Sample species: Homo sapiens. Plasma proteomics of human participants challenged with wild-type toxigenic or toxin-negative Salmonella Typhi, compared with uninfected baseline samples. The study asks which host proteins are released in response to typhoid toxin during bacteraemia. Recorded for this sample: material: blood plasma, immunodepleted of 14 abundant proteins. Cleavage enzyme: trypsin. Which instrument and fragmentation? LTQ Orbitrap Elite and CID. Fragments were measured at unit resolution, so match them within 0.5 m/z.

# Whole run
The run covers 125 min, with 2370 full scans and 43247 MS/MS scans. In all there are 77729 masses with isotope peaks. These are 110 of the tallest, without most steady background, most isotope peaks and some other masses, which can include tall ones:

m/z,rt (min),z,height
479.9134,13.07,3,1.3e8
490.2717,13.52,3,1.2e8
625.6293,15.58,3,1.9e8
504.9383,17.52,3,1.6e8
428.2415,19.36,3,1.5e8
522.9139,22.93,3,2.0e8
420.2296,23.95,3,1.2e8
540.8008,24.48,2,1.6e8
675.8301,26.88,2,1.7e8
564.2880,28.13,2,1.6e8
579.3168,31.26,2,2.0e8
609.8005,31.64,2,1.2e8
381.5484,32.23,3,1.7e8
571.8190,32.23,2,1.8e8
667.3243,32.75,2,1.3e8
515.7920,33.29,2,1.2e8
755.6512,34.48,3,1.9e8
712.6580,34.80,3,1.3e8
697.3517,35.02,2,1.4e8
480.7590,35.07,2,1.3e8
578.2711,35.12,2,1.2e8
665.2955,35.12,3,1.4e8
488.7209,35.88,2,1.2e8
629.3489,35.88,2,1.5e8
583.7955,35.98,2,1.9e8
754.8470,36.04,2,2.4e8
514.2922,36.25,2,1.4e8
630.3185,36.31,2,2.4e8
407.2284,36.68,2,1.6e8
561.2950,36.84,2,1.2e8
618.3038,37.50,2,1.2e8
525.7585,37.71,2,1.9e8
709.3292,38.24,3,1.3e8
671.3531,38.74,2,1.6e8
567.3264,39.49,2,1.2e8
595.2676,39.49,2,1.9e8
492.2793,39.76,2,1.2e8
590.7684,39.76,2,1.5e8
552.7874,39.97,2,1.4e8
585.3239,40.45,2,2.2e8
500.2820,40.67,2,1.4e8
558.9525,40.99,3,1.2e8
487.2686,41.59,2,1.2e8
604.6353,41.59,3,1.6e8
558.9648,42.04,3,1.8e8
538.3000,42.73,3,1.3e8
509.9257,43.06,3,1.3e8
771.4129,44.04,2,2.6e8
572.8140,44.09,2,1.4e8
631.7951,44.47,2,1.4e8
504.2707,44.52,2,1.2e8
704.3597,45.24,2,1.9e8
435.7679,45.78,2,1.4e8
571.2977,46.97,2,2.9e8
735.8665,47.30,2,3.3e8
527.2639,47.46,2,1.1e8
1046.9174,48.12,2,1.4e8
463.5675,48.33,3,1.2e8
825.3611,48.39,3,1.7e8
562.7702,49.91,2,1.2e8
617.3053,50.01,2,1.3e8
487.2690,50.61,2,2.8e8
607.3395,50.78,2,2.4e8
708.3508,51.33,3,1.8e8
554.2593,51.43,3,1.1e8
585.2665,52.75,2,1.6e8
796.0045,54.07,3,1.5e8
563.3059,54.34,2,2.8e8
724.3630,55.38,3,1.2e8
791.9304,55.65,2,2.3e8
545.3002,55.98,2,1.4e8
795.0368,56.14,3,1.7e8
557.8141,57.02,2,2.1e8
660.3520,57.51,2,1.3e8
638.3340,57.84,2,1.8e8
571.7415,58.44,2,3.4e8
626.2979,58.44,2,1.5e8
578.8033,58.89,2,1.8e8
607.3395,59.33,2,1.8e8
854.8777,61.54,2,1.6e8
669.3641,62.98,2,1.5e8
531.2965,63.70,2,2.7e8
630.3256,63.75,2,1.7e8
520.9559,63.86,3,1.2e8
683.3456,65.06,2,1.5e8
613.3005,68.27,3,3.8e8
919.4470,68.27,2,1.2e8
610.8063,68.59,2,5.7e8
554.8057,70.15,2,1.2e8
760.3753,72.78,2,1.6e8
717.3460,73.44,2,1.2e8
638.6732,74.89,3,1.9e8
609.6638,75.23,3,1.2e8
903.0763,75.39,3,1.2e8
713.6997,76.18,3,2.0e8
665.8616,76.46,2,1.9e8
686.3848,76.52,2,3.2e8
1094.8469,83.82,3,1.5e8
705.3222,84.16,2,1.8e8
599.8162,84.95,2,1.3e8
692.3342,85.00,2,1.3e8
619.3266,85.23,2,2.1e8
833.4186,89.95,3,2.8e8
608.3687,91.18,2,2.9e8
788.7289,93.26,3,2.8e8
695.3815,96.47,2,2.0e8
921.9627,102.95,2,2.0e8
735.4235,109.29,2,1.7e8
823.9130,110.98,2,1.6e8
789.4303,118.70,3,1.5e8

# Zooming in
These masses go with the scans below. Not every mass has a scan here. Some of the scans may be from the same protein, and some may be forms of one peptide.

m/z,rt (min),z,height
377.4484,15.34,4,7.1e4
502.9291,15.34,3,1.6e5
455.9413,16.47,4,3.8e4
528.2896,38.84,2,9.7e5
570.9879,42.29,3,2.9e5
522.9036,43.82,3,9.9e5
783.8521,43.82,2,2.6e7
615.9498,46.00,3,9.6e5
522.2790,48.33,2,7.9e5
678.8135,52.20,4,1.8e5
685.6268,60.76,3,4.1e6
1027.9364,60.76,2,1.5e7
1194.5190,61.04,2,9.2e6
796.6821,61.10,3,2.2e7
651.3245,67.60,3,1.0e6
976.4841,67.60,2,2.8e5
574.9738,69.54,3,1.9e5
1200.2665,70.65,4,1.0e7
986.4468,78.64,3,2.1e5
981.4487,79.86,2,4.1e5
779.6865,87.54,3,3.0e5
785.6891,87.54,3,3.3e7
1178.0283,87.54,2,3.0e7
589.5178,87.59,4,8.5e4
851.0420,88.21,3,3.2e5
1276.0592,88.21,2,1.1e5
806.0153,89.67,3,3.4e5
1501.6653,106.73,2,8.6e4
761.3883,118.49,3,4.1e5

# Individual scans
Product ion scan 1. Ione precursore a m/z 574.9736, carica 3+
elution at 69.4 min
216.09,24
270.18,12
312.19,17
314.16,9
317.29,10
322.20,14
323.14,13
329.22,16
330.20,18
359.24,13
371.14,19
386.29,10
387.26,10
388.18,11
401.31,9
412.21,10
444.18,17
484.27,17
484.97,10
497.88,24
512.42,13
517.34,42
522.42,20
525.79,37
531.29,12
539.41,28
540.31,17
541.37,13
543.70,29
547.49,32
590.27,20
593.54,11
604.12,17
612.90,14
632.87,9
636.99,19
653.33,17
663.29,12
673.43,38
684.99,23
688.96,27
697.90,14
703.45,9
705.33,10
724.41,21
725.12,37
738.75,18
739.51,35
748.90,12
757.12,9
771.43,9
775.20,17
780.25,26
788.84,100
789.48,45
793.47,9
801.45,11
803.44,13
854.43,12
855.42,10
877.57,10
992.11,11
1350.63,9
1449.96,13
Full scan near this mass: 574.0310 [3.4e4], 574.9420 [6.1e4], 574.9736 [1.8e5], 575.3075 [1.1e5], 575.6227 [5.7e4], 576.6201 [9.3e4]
Candidate peptides:
1. KFPS(fo)GTFEQVSQLVK, probability 40%
2. KFPSGT(fo)FEQVSQLVK, probability 30%
3. (fo)-KFPSGTFEQVSQLVK, probability 15%
4. other, probability 15%
Protein: Vitamin D-binding protein (GC, P02774)
Fragment assignments under the best match: 788.84 [b14(2+)], 673.43 [y6], 525.79 [b9(2+)], 739.51 [b13(2+)], 539.41 [y9(2+)], 724.41 [y13(2+)], 590.27 [y10(2+)], 359.24 [y3], 801.45 [y7], 388.18 [b7-18(2+)], 793.47 [b7], 1350.63 [y12], 401.31 [y7(2+)]

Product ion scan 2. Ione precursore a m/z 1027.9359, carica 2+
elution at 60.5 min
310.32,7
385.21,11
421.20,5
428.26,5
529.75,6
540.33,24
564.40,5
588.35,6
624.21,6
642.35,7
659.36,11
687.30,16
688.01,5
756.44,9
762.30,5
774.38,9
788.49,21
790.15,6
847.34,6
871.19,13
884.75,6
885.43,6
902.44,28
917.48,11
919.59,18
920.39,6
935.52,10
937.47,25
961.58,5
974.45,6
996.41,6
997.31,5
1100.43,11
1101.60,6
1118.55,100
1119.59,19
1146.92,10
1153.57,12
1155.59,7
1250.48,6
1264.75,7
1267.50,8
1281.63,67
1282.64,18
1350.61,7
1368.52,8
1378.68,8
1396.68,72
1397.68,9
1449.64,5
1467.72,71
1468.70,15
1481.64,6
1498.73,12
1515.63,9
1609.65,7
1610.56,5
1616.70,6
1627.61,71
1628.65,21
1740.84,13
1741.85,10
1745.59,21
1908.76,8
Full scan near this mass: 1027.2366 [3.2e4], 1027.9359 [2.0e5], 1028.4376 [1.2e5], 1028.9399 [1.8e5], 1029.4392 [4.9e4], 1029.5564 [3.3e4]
Candidate peptides:
1. GQELC(cam)ADYSENTFTEYK, probability 99%
Protein: Vitamin D-binding protein (GC, P02774)
Fragment assignments: 1118.55 [y9], 1396.68 [y11], 1627.61 [y13], 1467.72 [y12], 1281.63 [y10], 902.44 [y7], 937.47 [b8], 540.33 [y4], 788.49 [y6], 1628.65 [y13 iso1], 1119.59 [y9 iso1], 1282.64 [y10 iso1], 687.30 [y5], 1468.70 [y12 iso1], 1740.84 [y14], 871.19 [y14(2+)], 1498.73 [b13-17], 1153.57 [b10], 659.36 [b6], 935.52 [y15(2+)], 1741.85 [y14 iso1], 1515.63 [b13], 756.44 [b7-18], 1397.68 [y11 iso1], 774.38 [b7], 1368.52 [b12], 1267.50 [b11], 1908.76 [b16], 1378.68 [y11-18], 1609.65 [y13-18], 642.35 [b6-17], 1350.61 [b12-18], 310.32 [y2], 588.35 [b5], 996.41 [a9], 1250.48 [b11-17], 1616.70 [b14], 885.43 [y7-17], 421.20 [y3-18], 428.26 [b4], 1610.56 [y13-18 iso1], 1449.64 [y12-18]

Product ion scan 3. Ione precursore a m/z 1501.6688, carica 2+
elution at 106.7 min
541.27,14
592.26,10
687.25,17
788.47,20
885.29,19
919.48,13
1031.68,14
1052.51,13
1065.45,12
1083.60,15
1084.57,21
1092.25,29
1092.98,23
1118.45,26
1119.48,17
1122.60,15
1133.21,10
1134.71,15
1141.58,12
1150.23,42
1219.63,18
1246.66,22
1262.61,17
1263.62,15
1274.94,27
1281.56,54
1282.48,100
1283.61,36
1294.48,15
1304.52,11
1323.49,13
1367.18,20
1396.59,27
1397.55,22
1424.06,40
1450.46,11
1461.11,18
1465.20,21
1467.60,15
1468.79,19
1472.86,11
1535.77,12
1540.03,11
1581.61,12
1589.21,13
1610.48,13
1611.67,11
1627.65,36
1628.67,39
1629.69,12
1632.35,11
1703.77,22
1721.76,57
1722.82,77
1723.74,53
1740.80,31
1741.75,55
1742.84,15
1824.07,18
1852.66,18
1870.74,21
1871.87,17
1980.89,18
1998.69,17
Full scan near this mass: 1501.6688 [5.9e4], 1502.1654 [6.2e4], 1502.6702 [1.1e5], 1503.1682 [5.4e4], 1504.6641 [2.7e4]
Candidate peptides: no peptide assigned

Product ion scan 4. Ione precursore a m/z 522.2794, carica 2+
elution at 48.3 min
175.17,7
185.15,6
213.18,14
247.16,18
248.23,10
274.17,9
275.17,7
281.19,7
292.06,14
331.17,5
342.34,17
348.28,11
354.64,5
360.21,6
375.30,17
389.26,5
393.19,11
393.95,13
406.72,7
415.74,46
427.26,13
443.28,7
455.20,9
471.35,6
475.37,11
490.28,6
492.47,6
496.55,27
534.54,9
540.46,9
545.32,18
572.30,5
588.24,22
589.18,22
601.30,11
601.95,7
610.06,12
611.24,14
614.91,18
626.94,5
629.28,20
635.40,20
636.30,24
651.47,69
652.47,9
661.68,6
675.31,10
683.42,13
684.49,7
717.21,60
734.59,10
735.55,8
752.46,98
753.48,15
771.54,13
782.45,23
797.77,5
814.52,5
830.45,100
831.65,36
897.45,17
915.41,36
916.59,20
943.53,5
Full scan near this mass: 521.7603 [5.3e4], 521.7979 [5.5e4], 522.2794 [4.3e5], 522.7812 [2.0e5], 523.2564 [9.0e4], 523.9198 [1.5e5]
Candidate peptides:
1. KYTFELSR, probability 99%
Protein: Vitamin D-binding protein (GC, P02774)
Fragment assignments: 752.46 [y6], 651.47 [y5], 915.41 [y7], 782.45 [b6], 916.59 [y7 iso1], 897.45 [y7-18], 375.30 [y3 or b3-18], 753.48 [y6 iso1], 292.06 [b2], 393.19 [b3], 652.47 [y5 iso1], 540.46 [b4], 274.17 [b2-18], 175.17 [y1]

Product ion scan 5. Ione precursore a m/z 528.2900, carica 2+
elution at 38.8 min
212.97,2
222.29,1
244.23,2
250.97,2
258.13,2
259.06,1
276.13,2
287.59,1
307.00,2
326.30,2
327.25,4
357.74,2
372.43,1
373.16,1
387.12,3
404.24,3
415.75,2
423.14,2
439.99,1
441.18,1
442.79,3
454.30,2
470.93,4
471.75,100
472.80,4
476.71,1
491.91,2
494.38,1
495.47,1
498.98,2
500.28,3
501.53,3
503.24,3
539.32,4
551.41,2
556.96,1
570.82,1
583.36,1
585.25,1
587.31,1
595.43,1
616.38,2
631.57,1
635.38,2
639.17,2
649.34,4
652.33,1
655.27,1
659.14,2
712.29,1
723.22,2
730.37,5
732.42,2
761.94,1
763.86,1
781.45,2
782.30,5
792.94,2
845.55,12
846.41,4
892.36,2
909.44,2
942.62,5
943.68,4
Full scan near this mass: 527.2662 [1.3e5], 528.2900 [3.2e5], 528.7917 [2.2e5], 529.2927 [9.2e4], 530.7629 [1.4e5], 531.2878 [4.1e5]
Candidate peptides:
1. (fo)-TEVNVLPGAK, probability 45%
2. VIEYFKEK, probability 10%
3. other, probability 45%
Protein: Inter-alpha-trypsin inhibitor heavy chain H2 (ITIH2, P19823), if the peptide is right
Fragment assignments under the best match: 258.13 [y3-17]

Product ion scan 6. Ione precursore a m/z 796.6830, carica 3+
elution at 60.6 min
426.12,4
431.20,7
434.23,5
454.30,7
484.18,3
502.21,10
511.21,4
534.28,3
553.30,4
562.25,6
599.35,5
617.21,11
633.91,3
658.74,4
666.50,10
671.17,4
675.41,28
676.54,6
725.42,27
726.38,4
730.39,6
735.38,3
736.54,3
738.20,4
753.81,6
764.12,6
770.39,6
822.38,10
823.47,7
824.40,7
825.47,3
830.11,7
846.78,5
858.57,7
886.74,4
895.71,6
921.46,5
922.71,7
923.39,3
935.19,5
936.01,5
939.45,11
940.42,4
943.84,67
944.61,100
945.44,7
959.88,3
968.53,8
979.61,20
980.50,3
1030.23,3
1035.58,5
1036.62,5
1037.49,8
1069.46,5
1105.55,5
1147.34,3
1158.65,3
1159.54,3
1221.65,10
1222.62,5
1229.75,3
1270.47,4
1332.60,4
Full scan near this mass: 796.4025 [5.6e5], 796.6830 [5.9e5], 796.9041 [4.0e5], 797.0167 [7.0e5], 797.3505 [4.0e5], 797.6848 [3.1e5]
Candidate peptides:
1. MLADAPPQDPSC(cam)C(cam)SGALYYGSK, probability 99%
Protein: Inter-alpha-trypsin inhibitor heavy chain H2 (ITIH2, P19823)
Fragment assignments: 943.84 [y17(2+)], 725.42 [y13(2+)], 979.61 [y18(2+)], 939.45 [b9], 617.21 [y5], 502.21 [b5], 454.30 [y4], 431.20 [b4], 858.57 [y8], 730.39 [y6], 562.25 [b11(2+)], 921.46 [b9-18], 940.42 [b9 iso1], 484.18 [b5-18]

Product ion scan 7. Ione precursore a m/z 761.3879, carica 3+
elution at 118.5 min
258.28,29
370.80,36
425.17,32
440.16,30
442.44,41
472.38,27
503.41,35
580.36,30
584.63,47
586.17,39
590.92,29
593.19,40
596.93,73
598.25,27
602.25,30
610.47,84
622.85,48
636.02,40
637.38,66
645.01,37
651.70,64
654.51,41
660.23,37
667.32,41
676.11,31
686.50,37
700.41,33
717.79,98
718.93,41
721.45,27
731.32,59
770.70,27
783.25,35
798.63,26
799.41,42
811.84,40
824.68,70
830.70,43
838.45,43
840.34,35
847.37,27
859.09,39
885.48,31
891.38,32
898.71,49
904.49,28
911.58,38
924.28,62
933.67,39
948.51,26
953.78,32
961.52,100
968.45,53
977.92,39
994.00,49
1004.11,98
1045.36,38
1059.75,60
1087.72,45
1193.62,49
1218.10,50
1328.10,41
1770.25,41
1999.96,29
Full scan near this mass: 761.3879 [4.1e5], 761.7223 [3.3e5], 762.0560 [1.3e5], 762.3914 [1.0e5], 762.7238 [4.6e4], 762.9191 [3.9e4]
Candidate peptides:
1. (fo)-TLDEFTIIQNLQPQYQFR, probability 35%
2. other, probability 65%
Protein: Complement C1r subcomponent (C1R, P00736), if the peptide is right
Fragment assignments: 961.52 [b8], 717.79 [y11(2+)], 898.71 [y14(2+)], 1193.62 [y9], 838.45 [y6], 602.25 [b10(2+)], 472.38 [b8-18(2+)], 948.51 [y7-18]

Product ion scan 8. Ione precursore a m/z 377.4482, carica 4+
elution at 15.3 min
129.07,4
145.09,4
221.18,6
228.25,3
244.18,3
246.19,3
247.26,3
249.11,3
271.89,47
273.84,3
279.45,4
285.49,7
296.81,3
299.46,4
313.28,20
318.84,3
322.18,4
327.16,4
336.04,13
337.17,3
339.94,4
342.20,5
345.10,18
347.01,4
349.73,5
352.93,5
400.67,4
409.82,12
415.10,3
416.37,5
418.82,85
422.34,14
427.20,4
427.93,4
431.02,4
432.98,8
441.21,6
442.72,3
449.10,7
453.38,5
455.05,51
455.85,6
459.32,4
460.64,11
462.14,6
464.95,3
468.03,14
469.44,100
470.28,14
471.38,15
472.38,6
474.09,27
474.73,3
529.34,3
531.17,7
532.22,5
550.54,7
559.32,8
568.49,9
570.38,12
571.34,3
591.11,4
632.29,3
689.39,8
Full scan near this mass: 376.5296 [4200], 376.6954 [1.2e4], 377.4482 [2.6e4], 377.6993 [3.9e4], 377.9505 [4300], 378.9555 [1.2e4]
Candidate peptides:
1. SGVKVVTFC(cam)GHTSK, probability 99%
Protein: Complement C1q subcomponent subunit C (C1QC, P02747)
Fragment assignments: 469.44 [y8(2+)], 418.82 [y7(2+)], 455.05 [y12(3+)], 474.09 [y13(3+)], 313.28 [y8(3+)], 471.38 [b5], 422.34 [y11(3+)], 570.38 [b6], 409.82 [b8(2+) or y7-18(2+)], 568.49 [y10(2+)], 689.39 [y6], 559.32 [y10-18(2+)], 145.09 [b2], 529.34 [y5], 571.34 [b6 iso1], 244.18 [b3]

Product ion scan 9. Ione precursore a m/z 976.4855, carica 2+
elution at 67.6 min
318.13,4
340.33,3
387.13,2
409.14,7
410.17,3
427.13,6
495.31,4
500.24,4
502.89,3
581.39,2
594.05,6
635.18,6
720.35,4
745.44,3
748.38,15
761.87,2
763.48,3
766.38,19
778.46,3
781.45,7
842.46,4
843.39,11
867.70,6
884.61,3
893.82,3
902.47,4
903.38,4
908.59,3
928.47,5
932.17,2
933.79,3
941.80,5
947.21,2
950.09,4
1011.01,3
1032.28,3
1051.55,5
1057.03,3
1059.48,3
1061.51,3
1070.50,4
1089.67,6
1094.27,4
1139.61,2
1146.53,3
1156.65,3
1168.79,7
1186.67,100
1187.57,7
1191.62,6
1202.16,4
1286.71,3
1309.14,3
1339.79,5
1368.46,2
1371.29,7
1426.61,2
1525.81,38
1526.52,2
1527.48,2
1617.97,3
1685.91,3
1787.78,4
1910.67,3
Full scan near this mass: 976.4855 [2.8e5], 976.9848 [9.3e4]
Candidate peptides:
1. EHC(cam)PELPPVDNSIFVAK, probability 99%
Protein: C4b-binding protein beta chain (C4BPB, P20851)
Fragment assignments: 1186.67 [y11], 1525.81 [y14], 766.38 [b6], 748.38 [b6-18], 843.39 [y15(2+)], 1168.79 [y11-18], 409.14 [b3-18], 1187.57 [y11 iso1], 635.18 [b5-18], 427.13 [b3], 1089.67 [y10], 1787.78 [b16-18], 778.46 [y7], 763.48 [y14(2+)], 1059.48 [b9], 1146.53 [a10], 1685.91 [y15], 1156.65 [b10-18]

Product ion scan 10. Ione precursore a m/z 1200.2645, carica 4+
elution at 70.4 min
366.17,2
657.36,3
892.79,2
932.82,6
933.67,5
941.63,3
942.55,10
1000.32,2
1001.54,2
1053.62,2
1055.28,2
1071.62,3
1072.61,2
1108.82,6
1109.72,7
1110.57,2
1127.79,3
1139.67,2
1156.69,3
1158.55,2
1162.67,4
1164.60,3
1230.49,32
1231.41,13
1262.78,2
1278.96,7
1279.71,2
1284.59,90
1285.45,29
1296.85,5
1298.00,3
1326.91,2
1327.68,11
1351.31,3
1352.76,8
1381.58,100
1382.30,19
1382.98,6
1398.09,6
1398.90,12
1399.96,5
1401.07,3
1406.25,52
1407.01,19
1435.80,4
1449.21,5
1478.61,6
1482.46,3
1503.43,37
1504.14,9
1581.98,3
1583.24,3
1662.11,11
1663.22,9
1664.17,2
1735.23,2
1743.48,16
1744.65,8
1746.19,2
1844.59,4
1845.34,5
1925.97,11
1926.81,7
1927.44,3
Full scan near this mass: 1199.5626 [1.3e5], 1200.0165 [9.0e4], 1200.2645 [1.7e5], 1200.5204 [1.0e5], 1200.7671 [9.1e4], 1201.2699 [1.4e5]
Candidate peptides: none found

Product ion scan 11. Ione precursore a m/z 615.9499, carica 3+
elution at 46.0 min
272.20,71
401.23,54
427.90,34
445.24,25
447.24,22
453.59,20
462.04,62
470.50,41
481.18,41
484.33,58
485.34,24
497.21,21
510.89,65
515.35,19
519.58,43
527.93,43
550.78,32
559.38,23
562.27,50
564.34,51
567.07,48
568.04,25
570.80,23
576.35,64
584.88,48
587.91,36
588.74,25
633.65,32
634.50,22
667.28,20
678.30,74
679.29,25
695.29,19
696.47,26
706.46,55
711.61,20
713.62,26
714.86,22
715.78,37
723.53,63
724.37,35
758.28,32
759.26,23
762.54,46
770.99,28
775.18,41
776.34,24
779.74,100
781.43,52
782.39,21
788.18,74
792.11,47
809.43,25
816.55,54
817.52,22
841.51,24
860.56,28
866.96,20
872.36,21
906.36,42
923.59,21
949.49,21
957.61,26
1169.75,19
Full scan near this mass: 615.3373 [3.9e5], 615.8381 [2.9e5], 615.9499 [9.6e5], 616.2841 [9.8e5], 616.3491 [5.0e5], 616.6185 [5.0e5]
Candidate peptides:
1. FD(-h2o)HVITNMNNNYEPR, probability 85%
2. other, probability 15%
Protein: Complement C1q subcomponent subunit B (C1QB, P02746)
Fragment assignments: 788.18 [b13(2+)], 678.30 [y5], 272.20 [y2], 576.35 [y9(2+)], 723.53 [b12(2+)], 401.23 [y3], 564.34 [y4], 567.07 [y14(3+)], 584.88 [b10(2+)], 527.93 [b9(2+)], 519.58 [y8(2+)], 906.36 [y7], 470.50 [b8(2+)], 481.18 [b4], 809.43 [b7], 679.29 [y5 iso1], 453.59 [y7(2+)], 695.29 [b6]

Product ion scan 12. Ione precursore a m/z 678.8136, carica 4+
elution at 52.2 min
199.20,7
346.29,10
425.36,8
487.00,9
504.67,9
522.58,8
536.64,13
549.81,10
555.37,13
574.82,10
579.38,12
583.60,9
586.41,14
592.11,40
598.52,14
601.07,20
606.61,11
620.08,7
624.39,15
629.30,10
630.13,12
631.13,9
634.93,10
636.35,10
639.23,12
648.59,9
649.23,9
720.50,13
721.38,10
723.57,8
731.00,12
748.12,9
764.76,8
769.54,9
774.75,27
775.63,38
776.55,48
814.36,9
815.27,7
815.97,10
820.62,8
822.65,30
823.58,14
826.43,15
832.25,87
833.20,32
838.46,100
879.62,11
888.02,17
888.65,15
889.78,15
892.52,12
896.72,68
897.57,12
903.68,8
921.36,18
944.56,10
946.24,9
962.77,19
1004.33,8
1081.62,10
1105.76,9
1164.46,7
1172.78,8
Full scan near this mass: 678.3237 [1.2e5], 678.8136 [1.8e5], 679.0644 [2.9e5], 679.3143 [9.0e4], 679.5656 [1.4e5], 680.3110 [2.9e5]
Candidate peptides:
1. SLGEC(cam)C(cam)DVEDSTTC(cam)FN(-nh3)AKGPLLKK, probability 35%
2. other, probability 65%
Protein: Vitamin D-binding protein (GC, P02774), if the peptide is right
Fragment assignments: 838.46 [y22(3+)], 832.25 [y15(2+)], 896.72 [y16(2+)], 774.75 [y14(2+)], 921.36 [b8], 598.52 [y5], 555.37 [y15(3+)], 630.13 [y11(2+)], 731.00 [y13(2+)], 1081.62 [y10-17], 946.24 [y17(2+)]

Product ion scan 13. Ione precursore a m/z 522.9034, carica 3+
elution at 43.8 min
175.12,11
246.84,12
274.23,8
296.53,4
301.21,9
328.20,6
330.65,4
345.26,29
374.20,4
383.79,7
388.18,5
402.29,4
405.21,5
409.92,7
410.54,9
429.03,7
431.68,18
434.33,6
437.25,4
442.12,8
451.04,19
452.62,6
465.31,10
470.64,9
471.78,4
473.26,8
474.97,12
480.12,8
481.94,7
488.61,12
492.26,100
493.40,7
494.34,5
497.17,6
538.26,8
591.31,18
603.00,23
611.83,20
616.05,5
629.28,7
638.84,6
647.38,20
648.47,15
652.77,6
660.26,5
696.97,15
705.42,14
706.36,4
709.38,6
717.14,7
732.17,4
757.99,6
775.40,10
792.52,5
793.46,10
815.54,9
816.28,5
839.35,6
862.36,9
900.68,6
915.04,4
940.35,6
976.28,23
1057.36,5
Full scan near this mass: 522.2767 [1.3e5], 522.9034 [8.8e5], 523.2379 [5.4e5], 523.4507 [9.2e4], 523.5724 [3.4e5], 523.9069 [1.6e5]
Candidate peptides:
1. QDAC(cam)QGDSGGVFAVR, probability 99%
Protein: Complement C1r subcomponent (C1R, P00736)
Fragment assignments: 492.26 [y4], 345.26 [y3], 603.00 [b12-18(2+) or b5], 976.28 [b10], 647.38 [b13(2+)], 611.83 [b12(2+)], 431.68 [b8(2+)], 591.31 [y5], 696.97 [b14(2+)], 705.42 [y7], 488.61 [b10(2+)], 246.84 [y4(2+)], 474.97 [b4], 175.12 [y1], 775.40 [b7 or y8-17], 862.36 [b8], 274.23 [y2], 493.40 [y4 iso1], 328.20 [y3-17], 792.52 [y8], 660.26 [b6], 1057.36 [b11-18], 706.36 [y7 iso1]

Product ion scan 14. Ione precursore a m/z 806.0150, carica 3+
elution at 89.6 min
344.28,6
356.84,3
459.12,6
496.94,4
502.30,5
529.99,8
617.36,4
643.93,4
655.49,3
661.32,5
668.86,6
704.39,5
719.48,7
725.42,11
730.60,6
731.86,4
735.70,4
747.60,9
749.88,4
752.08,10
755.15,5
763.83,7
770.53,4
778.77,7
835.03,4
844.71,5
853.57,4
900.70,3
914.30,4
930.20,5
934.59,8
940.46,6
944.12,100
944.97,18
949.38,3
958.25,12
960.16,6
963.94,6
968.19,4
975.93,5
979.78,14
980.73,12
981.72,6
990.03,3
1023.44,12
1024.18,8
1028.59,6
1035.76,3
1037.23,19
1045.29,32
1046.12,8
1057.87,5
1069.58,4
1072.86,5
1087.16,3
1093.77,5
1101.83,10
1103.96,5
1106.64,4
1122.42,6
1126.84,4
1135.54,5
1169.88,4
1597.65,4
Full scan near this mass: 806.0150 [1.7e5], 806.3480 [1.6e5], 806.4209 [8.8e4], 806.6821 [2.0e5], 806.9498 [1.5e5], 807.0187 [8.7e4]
Candidate peptides:
1. (fo)-MLADAPPQDPSC(cam)C(cam)SGALYYGSK, probability 35%
2. other, probability 65%
Protein: Inter-alpha-trypsin inhibitor heavy chain H2 (ITIH2, P19823), if the peptide is right
Fragment assignments: 944.12 [y17(2+)], 1037.23 [y19(2+)], 979.78 [y18(2+)], 725.42 [y13(2+)], 529.99 [b5], 459.12 [b4], 1135.54 [b21(2+)], 617.36 [y5], 949.38 [b9-18]

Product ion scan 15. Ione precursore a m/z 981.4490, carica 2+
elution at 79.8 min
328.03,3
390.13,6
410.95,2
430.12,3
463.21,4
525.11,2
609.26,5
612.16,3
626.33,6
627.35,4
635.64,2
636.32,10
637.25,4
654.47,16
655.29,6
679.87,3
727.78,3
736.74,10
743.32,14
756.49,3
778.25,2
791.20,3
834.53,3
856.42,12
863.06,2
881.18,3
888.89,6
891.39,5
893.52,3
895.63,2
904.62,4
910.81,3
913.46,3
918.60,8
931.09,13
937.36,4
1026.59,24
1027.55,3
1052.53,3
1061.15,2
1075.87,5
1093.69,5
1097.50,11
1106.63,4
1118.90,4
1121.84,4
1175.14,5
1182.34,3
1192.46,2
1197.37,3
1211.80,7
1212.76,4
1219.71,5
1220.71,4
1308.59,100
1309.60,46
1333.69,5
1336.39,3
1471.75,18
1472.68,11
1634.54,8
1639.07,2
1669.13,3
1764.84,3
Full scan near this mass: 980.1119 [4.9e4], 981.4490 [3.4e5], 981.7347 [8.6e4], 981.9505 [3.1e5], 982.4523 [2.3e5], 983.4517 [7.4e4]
Candidate peptides:
1. TPEYYPNAGLIMNYC(cam)R, probability 99%
Protein: Apolipoprotein(a) (LPA, P08519)
Fragment assignments: 1308.59 [y11], 1309.60 [y11 iso1], 1026.59 [y8], 1471.75 [y12], 654.47 [b5], 743.32 [y5], 931.09 [y15(2+)], 856.42 [y6], 1097.50 [y9], 1472.68 [y12 iso1], 736.74 [y12(2+)], 636.32 [b5-18], 918.60 [b8-18], 1211.80 [y10], 626.33 [a5], 655.29 [b5 iso1], 1333.69 [b12-17], 1219.71 [b11], 637.25 [b5-18 iso1], 1106.63 [b10], 1212.76 [y10 iso1], 463.21 [a4], 1220.71 [b11 iso1], 328.03 [b3], 1027.55 [y8 iso1], 612.16 [y4]

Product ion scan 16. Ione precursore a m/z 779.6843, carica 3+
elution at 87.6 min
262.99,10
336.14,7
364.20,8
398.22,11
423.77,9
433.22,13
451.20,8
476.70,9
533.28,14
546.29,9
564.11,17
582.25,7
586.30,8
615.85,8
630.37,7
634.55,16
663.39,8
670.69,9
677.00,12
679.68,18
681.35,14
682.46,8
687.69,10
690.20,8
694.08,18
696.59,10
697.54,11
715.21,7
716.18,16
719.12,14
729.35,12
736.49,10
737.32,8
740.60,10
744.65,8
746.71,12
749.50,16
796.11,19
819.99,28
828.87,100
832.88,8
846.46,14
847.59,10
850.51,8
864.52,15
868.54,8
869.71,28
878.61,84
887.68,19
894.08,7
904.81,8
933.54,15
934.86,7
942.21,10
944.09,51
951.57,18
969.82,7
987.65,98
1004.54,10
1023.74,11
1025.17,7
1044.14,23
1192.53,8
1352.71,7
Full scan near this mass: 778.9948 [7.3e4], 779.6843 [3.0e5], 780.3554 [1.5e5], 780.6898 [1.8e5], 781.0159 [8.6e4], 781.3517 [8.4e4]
Candidate peptides: no reliable match

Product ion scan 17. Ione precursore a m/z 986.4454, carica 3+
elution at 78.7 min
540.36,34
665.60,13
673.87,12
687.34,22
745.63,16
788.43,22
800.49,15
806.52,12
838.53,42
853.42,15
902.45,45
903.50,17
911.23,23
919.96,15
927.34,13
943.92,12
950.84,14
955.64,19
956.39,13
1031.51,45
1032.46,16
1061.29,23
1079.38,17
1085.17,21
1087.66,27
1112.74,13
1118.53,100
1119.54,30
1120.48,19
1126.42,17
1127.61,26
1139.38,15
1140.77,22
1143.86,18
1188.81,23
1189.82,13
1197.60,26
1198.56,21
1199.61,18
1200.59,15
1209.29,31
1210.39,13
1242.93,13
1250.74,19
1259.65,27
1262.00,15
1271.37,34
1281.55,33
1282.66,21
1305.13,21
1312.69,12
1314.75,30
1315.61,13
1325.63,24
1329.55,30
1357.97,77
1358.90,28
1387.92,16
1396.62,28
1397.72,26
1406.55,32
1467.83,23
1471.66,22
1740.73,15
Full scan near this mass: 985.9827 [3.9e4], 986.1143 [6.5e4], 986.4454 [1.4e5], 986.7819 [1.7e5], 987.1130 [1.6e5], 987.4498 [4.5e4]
Candidate peptides:
1. ELSSFIDKGQ(-nh3)ELC(cam)ADYSENTFTEYK, probability 35%
2. other, probability 65%
Protein: Vitamin D-binding protein (GC, P02774), if the peptide is right
Fragment assignments: 1118.53 [y9], 1357.97 [y23(2+)], 902.45 [y7], 1031.51 [y8], 540.36 [y4], 1271.37 [y21(2+)], 1281.55 [y10], 1406.55 [b24(2+)], 1209.29 [b21(2+)], 1314.75 [y22(2+)], 1119.54 [y9 iso1], 1396.62 [y11], 1397.72 [y11 iso1], 1197.60 [y20(2+)], 788.43 [y6], 687.34 [y5], 1282.66 [y10 iso1], 1032.46 [y8 iso1], 1740.73 [y14], 1312.69 [b12-18]

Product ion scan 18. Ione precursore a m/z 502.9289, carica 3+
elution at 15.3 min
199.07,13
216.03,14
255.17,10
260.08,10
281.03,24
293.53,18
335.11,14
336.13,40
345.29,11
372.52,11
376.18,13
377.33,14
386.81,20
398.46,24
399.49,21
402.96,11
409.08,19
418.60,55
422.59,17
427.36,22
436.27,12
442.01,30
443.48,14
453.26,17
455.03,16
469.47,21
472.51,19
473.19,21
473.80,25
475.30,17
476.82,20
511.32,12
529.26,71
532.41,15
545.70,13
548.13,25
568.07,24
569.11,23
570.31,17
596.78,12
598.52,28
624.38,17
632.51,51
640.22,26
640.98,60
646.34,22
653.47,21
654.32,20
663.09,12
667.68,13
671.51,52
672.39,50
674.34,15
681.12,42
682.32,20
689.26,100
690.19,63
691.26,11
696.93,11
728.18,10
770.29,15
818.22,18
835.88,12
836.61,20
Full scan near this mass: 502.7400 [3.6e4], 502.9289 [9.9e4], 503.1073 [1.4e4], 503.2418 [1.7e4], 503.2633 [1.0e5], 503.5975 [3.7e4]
The same neutral mass as scan 8, at another charge and at about the same time. Recurring here: that scan's y5, y6, y7(2+) and y8(2+).
Candidate peptides:
1. SGVKVVTFC(cam)GHTSK, probability 99%
Protein: Complement C1q subcomponent subunit C (C1QC, P02747)
Fragment assignments: 689.26 [y6], 529.26 [y5], 418.60 [y7(2+)], 671.51 [b7], 632.51 [y11(2+)], 681.12 [b13(2+)], 336.13 [b7(2+)], 469.47 [y8(2+)], 453.26 [b5-18], 216.03 [a3 or y2-18], 335.11 [y3]

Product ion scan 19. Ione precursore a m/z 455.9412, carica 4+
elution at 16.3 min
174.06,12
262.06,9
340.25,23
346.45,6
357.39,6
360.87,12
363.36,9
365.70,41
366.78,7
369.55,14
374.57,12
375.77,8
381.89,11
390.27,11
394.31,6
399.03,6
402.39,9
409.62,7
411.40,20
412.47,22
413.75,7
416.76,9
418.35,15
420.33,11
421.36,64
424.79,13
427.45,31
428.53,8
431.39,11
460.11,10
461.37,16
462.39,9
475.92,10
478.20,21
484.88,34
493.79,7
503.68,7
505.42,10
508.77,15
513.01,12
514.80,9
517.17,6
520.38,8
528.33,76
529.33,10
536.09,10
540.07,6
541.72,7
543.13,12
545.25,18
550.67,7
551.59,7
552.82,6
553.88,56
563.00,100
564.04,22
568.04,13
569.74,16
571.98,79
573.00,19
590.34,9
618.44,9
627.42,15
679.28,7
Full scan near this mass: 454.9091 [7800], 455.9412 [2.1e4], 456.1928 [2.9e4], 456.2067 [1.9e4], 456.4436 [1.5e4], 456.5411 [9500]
Candidate peptides:
1. TC(cam)QAW(diox)SSM(ox)TPHSHSR, probability 90%
Protein: Apolipoprotein(a) (LPA, P08519)
Fragment assignments: 571.98 [y10(2+)], 528.33 [y9(2+)], 484.88 [y8(2+)], 427.45 [b7(2+)], 411.40 [y7(2+)], 360.87 [y6(2+)], 390.27 [b3], 262.06 [y2 or b2], 679.28 [b5], 399.03 [y3]

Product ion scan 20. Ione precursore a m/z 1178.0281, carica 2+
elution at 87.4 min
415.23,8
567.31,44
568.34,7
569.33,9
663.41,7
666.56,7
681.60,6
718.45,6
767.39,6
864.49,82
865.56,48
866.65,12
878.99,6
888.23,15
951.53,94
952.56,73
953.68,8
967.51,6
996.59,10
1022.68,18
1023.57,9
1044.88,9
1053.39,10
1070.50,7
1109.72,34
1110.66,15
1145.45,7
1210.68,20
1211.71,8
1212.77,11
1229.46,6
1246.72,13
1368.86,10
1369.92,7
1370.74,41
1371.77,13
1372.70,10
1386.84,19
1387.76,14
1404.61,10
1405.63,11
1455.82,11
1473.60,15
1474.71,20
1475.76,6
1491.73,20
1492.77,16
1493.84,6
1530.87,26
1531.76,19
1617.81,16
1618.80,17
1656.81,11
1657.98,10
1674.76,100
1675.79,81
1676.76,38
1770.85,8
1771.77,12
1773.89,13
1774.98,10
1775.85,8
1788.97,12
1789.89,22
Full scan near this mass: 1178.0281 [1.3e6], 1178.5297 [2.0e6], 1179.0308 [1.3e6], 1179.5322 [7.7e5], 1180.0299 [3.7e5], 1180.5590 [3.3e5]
Candidate peptides:
1. SYLSMVGSC(cam)C(cam)TSASPTVC(cam)FLK, probability 99%
Protein: Vitamin D-binding protein (GC, P02774)
Fragment assignments: 1674.76 [y15], 951.53 [y8], 864.49 [y7], 1675.79 [y15 iso1], 952.56 [y8 iso1], 865.56 [y7 iso1], 567.31 [y4], 1370.74 [y12], 1109.72 [y10], 1530.87 [y13], 1491.73 [b14], 1210.68 [y11], 1531.76 [y13 iso1], 1022.68 [y9], 1618.80 [y14 iso1], 1617.81 [y14], 1492.77 [b14 iso1], 1110.66 [y10 iso1], 1473.60 [b14-18], 1773.89 [y16], 1371.77 [y12 iso1], 1246.72 [b11], 1788.97 [b17], 1656.81 [y15-18], 1774.98 [y16 iso1], 1404.61 [b13], 1053.39 [y19(2+)], 1657.98 [y15-18 iso1], 996.59 [y18(2+)], 1023.57 [y9 iso1], 1770.85 [b17-18], 1211.71 [y11 iso1], 663.41 [b6-18], 568.34 [y4 iso1], 1145.45 [b10], 666.56 [y5], 967.51 [b9-18], 1229.46 [b11-17], 681.60 [b6], 767.39 [y6]

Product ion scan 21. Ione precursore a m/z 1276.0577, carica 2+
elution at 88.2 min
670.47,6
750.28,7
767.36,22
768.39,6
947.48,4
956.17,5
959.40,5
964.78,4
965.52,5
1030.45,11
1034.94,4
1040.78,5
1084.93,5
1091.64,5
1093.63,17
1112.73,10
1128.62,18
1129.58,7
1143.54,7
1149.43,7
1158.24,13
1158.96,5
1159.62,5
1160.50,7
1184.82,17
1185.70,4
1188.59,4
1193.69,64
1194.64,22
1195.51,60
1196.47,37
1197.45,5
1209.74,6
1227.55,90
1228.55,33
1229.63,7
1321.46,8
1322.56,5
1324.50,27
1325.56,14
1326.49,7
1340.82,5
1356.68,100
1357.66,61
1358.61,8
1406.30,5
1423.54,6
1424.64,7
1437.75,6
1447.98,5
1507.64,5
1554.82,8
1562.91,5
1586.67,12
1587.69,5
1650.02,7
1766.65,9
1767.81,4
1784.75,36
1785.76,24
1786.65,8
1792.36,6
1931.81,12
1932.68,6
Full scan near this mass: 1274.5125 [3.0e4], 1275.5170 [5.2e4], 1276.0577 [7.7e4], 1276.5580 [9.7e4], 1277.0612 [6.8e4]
Candidate peptides:
1. HQPQEFPTYVEPTNDEIC(cam)EAF, probability 99%
Protein: Vitamin D-binding protein (GC, P02774)
Fragment assignments: 1356.68 [b11], 1227.55 [b10], 1193.69 [b20(2+)], 1357.66 [b11 iso1], 1195.51 [y10], 1196.47 [y10 iso1], 1784.75 [y15], 1228.55 [b10 iso1], 1324.50 [y11], 1785.76 [y15 iso1], 767.36 [b6], 1128.62 [b9], 1093.63 [b18(2+)], 1325.56 [y11 iso1], 1158.24 [b19(2+)], 1586.67 [y13], 1931.81 [y16], 1766.65 [b15-17 or y15-18], 1554.82 [b13], 1424.64 [y12 iso1], 1129.58 [b9 iso1], 1932.68 [y16 iso1], 1423.54 [y12], 1587.69 [y13 iso1], 965.52 [b8], 947.48 [b8-18]

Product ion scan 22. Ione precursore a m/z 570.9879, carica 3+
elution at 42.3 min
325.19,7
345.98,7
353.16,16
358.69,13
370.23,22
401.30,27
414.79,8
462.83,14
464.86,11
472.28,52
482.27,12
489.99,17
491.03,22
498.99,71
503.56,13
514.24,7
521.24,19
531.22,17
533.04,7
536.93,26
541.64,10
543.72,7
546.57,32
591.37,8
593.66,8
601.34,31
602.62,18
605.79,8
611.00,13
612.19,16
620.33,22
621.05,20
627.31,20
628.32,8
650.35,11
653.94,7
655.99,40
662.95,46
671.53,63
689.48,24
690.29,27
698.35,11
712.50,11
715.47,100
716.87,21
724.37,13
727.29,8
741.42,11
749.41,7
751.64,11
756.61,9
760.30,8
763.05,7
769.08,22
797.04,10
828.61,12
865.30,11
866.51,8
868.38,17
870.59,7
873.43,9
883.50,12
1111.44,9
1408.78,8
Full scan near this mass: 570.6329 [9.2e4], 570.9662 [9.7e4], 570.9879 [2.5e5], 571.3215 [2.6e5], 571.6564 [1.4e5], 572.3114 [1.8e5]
Candidate peptides:
1. KIQPSGGTNINEALLR, probability 99%
Protein: Inter-alpha-trypsin inhibitor heavy chain H2 (ITIH2, P19823)
Fragment assignments: 715.47 [y6], 498.99 [b10(2+)], 671.53 [y13(2+)], 472.28 [y4], 655.99 [b13(2+)], 601.34 [y5], 401.30 [y3], 370.23 [b3], 769.08 [b15(2+)], 620.33 [b12(2+)], 489.99 [b10-18(2+)], 353.16 [b3-17], 462.83 [y8-18(2+)], 828.61 [y7], 883.50 [b9], 698.35 [y6-17], 712.50 [b14(2+)], 650.35 [b7-18], 414.79 [y7(2+)]

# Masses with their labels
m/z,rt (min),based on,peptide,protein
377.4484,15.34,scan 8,SGVKVVTFC(cam)GHTSK,C1QC
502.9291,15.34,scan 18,SGVKVVTFC(cam)GHTSK,C1QC
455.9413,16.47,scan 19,TC(cam)QAW(diox)SSM(ox)TPHSHSR,LPA
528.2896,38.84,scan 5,(fo)-TEVNVLPGAK (only a guess),"ITIH2, if the peptide is right"
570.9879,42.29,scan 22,KIQPSGGTNINEALLR,ITIH2
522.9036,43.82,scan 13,QDAC(cam)QGDSGGVFAVR,C1R
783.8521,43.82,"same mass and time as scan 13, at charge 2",QDAC(cam)QGDSGGVFAVR,C1R
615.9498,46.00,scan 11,FD(-h2o)HVITNMNNNYEPR,C1QB
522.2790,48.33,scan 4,KYTFELSR,GC
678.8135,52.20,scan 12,SLGEC(cam)C(cam)DVEDSTTC(cam)FN(-nh3)AKGPLLKK (only a guess),"GC, if the peptide is right"
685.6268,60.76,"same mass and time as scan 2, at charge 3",GQELC(cam)ADYSENTFTEYK,GC
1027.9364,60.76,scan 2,GQELC(cam)ADYSENTFTEYK,GC
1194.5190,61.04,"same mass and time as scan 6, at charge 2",MLADAPPQDPSC(cam)C(cam)SGALYYGSK,ITIH2
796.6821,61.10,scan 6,MLADAPPQDPSC(cam)C(cam)SGALYYGSK,ITIH2
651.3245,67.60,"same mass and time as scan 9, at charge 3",EHC(cam)PELPPVDNSIFVAK,C4BPB
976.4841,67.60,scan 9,EHC(cam)PELPPVDNSIFVAK,C4BPB
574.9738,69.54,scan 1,KFPS(fo)GTFEQVSQLVK (site uncertain),GC
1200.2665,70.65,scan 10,unknown,-
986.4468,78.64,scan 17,ELSSFIDKGQ(-nh3)ELC(cam)ADYSENTFTEYK (only a guess),"GC, if the peptide is right"
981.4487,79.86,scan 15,TPEYYPNAGLIMNYC(cam)R,LPA
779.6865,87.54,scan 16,unknown,-
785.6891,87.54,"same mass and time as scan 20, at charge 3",SYLSMVGSC(cam)C(cam)TSASPTVC(cam)FLK,GC
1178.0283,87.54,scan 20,SYLSMVGSC(cam)C(cam)TSASPTVC(cam)FLK,GC
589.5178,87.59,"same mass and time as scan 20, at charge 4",SYLSMVGSC(cam)C(cam)TSASPTVC(cam)FLK,GC
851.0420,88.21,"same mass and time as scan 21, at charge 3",HQPQEFPTYVEPTNDEIC(cam)EAF,GC
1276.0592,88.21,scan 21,HQPQEFPTYVEPTNDEIC(cam)EAF,GC
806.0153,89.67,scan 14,(fo)-MLADAPPQDPSC(cam)C(cam)SGALYYGSK (only a guess),"ITIH2, if the peptide is right"
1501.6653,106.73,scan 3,unknown,-
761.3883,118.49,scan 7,(fo)-TLDEFTIIQNLQPQYQFR (only a guess),"C1R, if the peptide is right"

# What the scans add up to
- Scans 1, 2, 4, 20 and 21: 5 peptides of Vitamin D-binding protein (GC, P02774). These scans cover residues 51-65, 128-148, 181-201, 345-352 and 403-419 of its 474 residues. Scans 12 and 17 may belong here too.
- Scans 6 and 22: 2 peptides of Inter-alpha-trypsin inhibitor heavy chain H2 (ITIH2, P19823). These scans cover residues 379-394 and 639-660 of its 946 residues. Scans 5 and 14 may belong here too.
- Scans 15 and 19: 2 peptides of Apolipoprotein(a) (LPA, P08519). These scans cover residues 162-192 of its 2040 residues.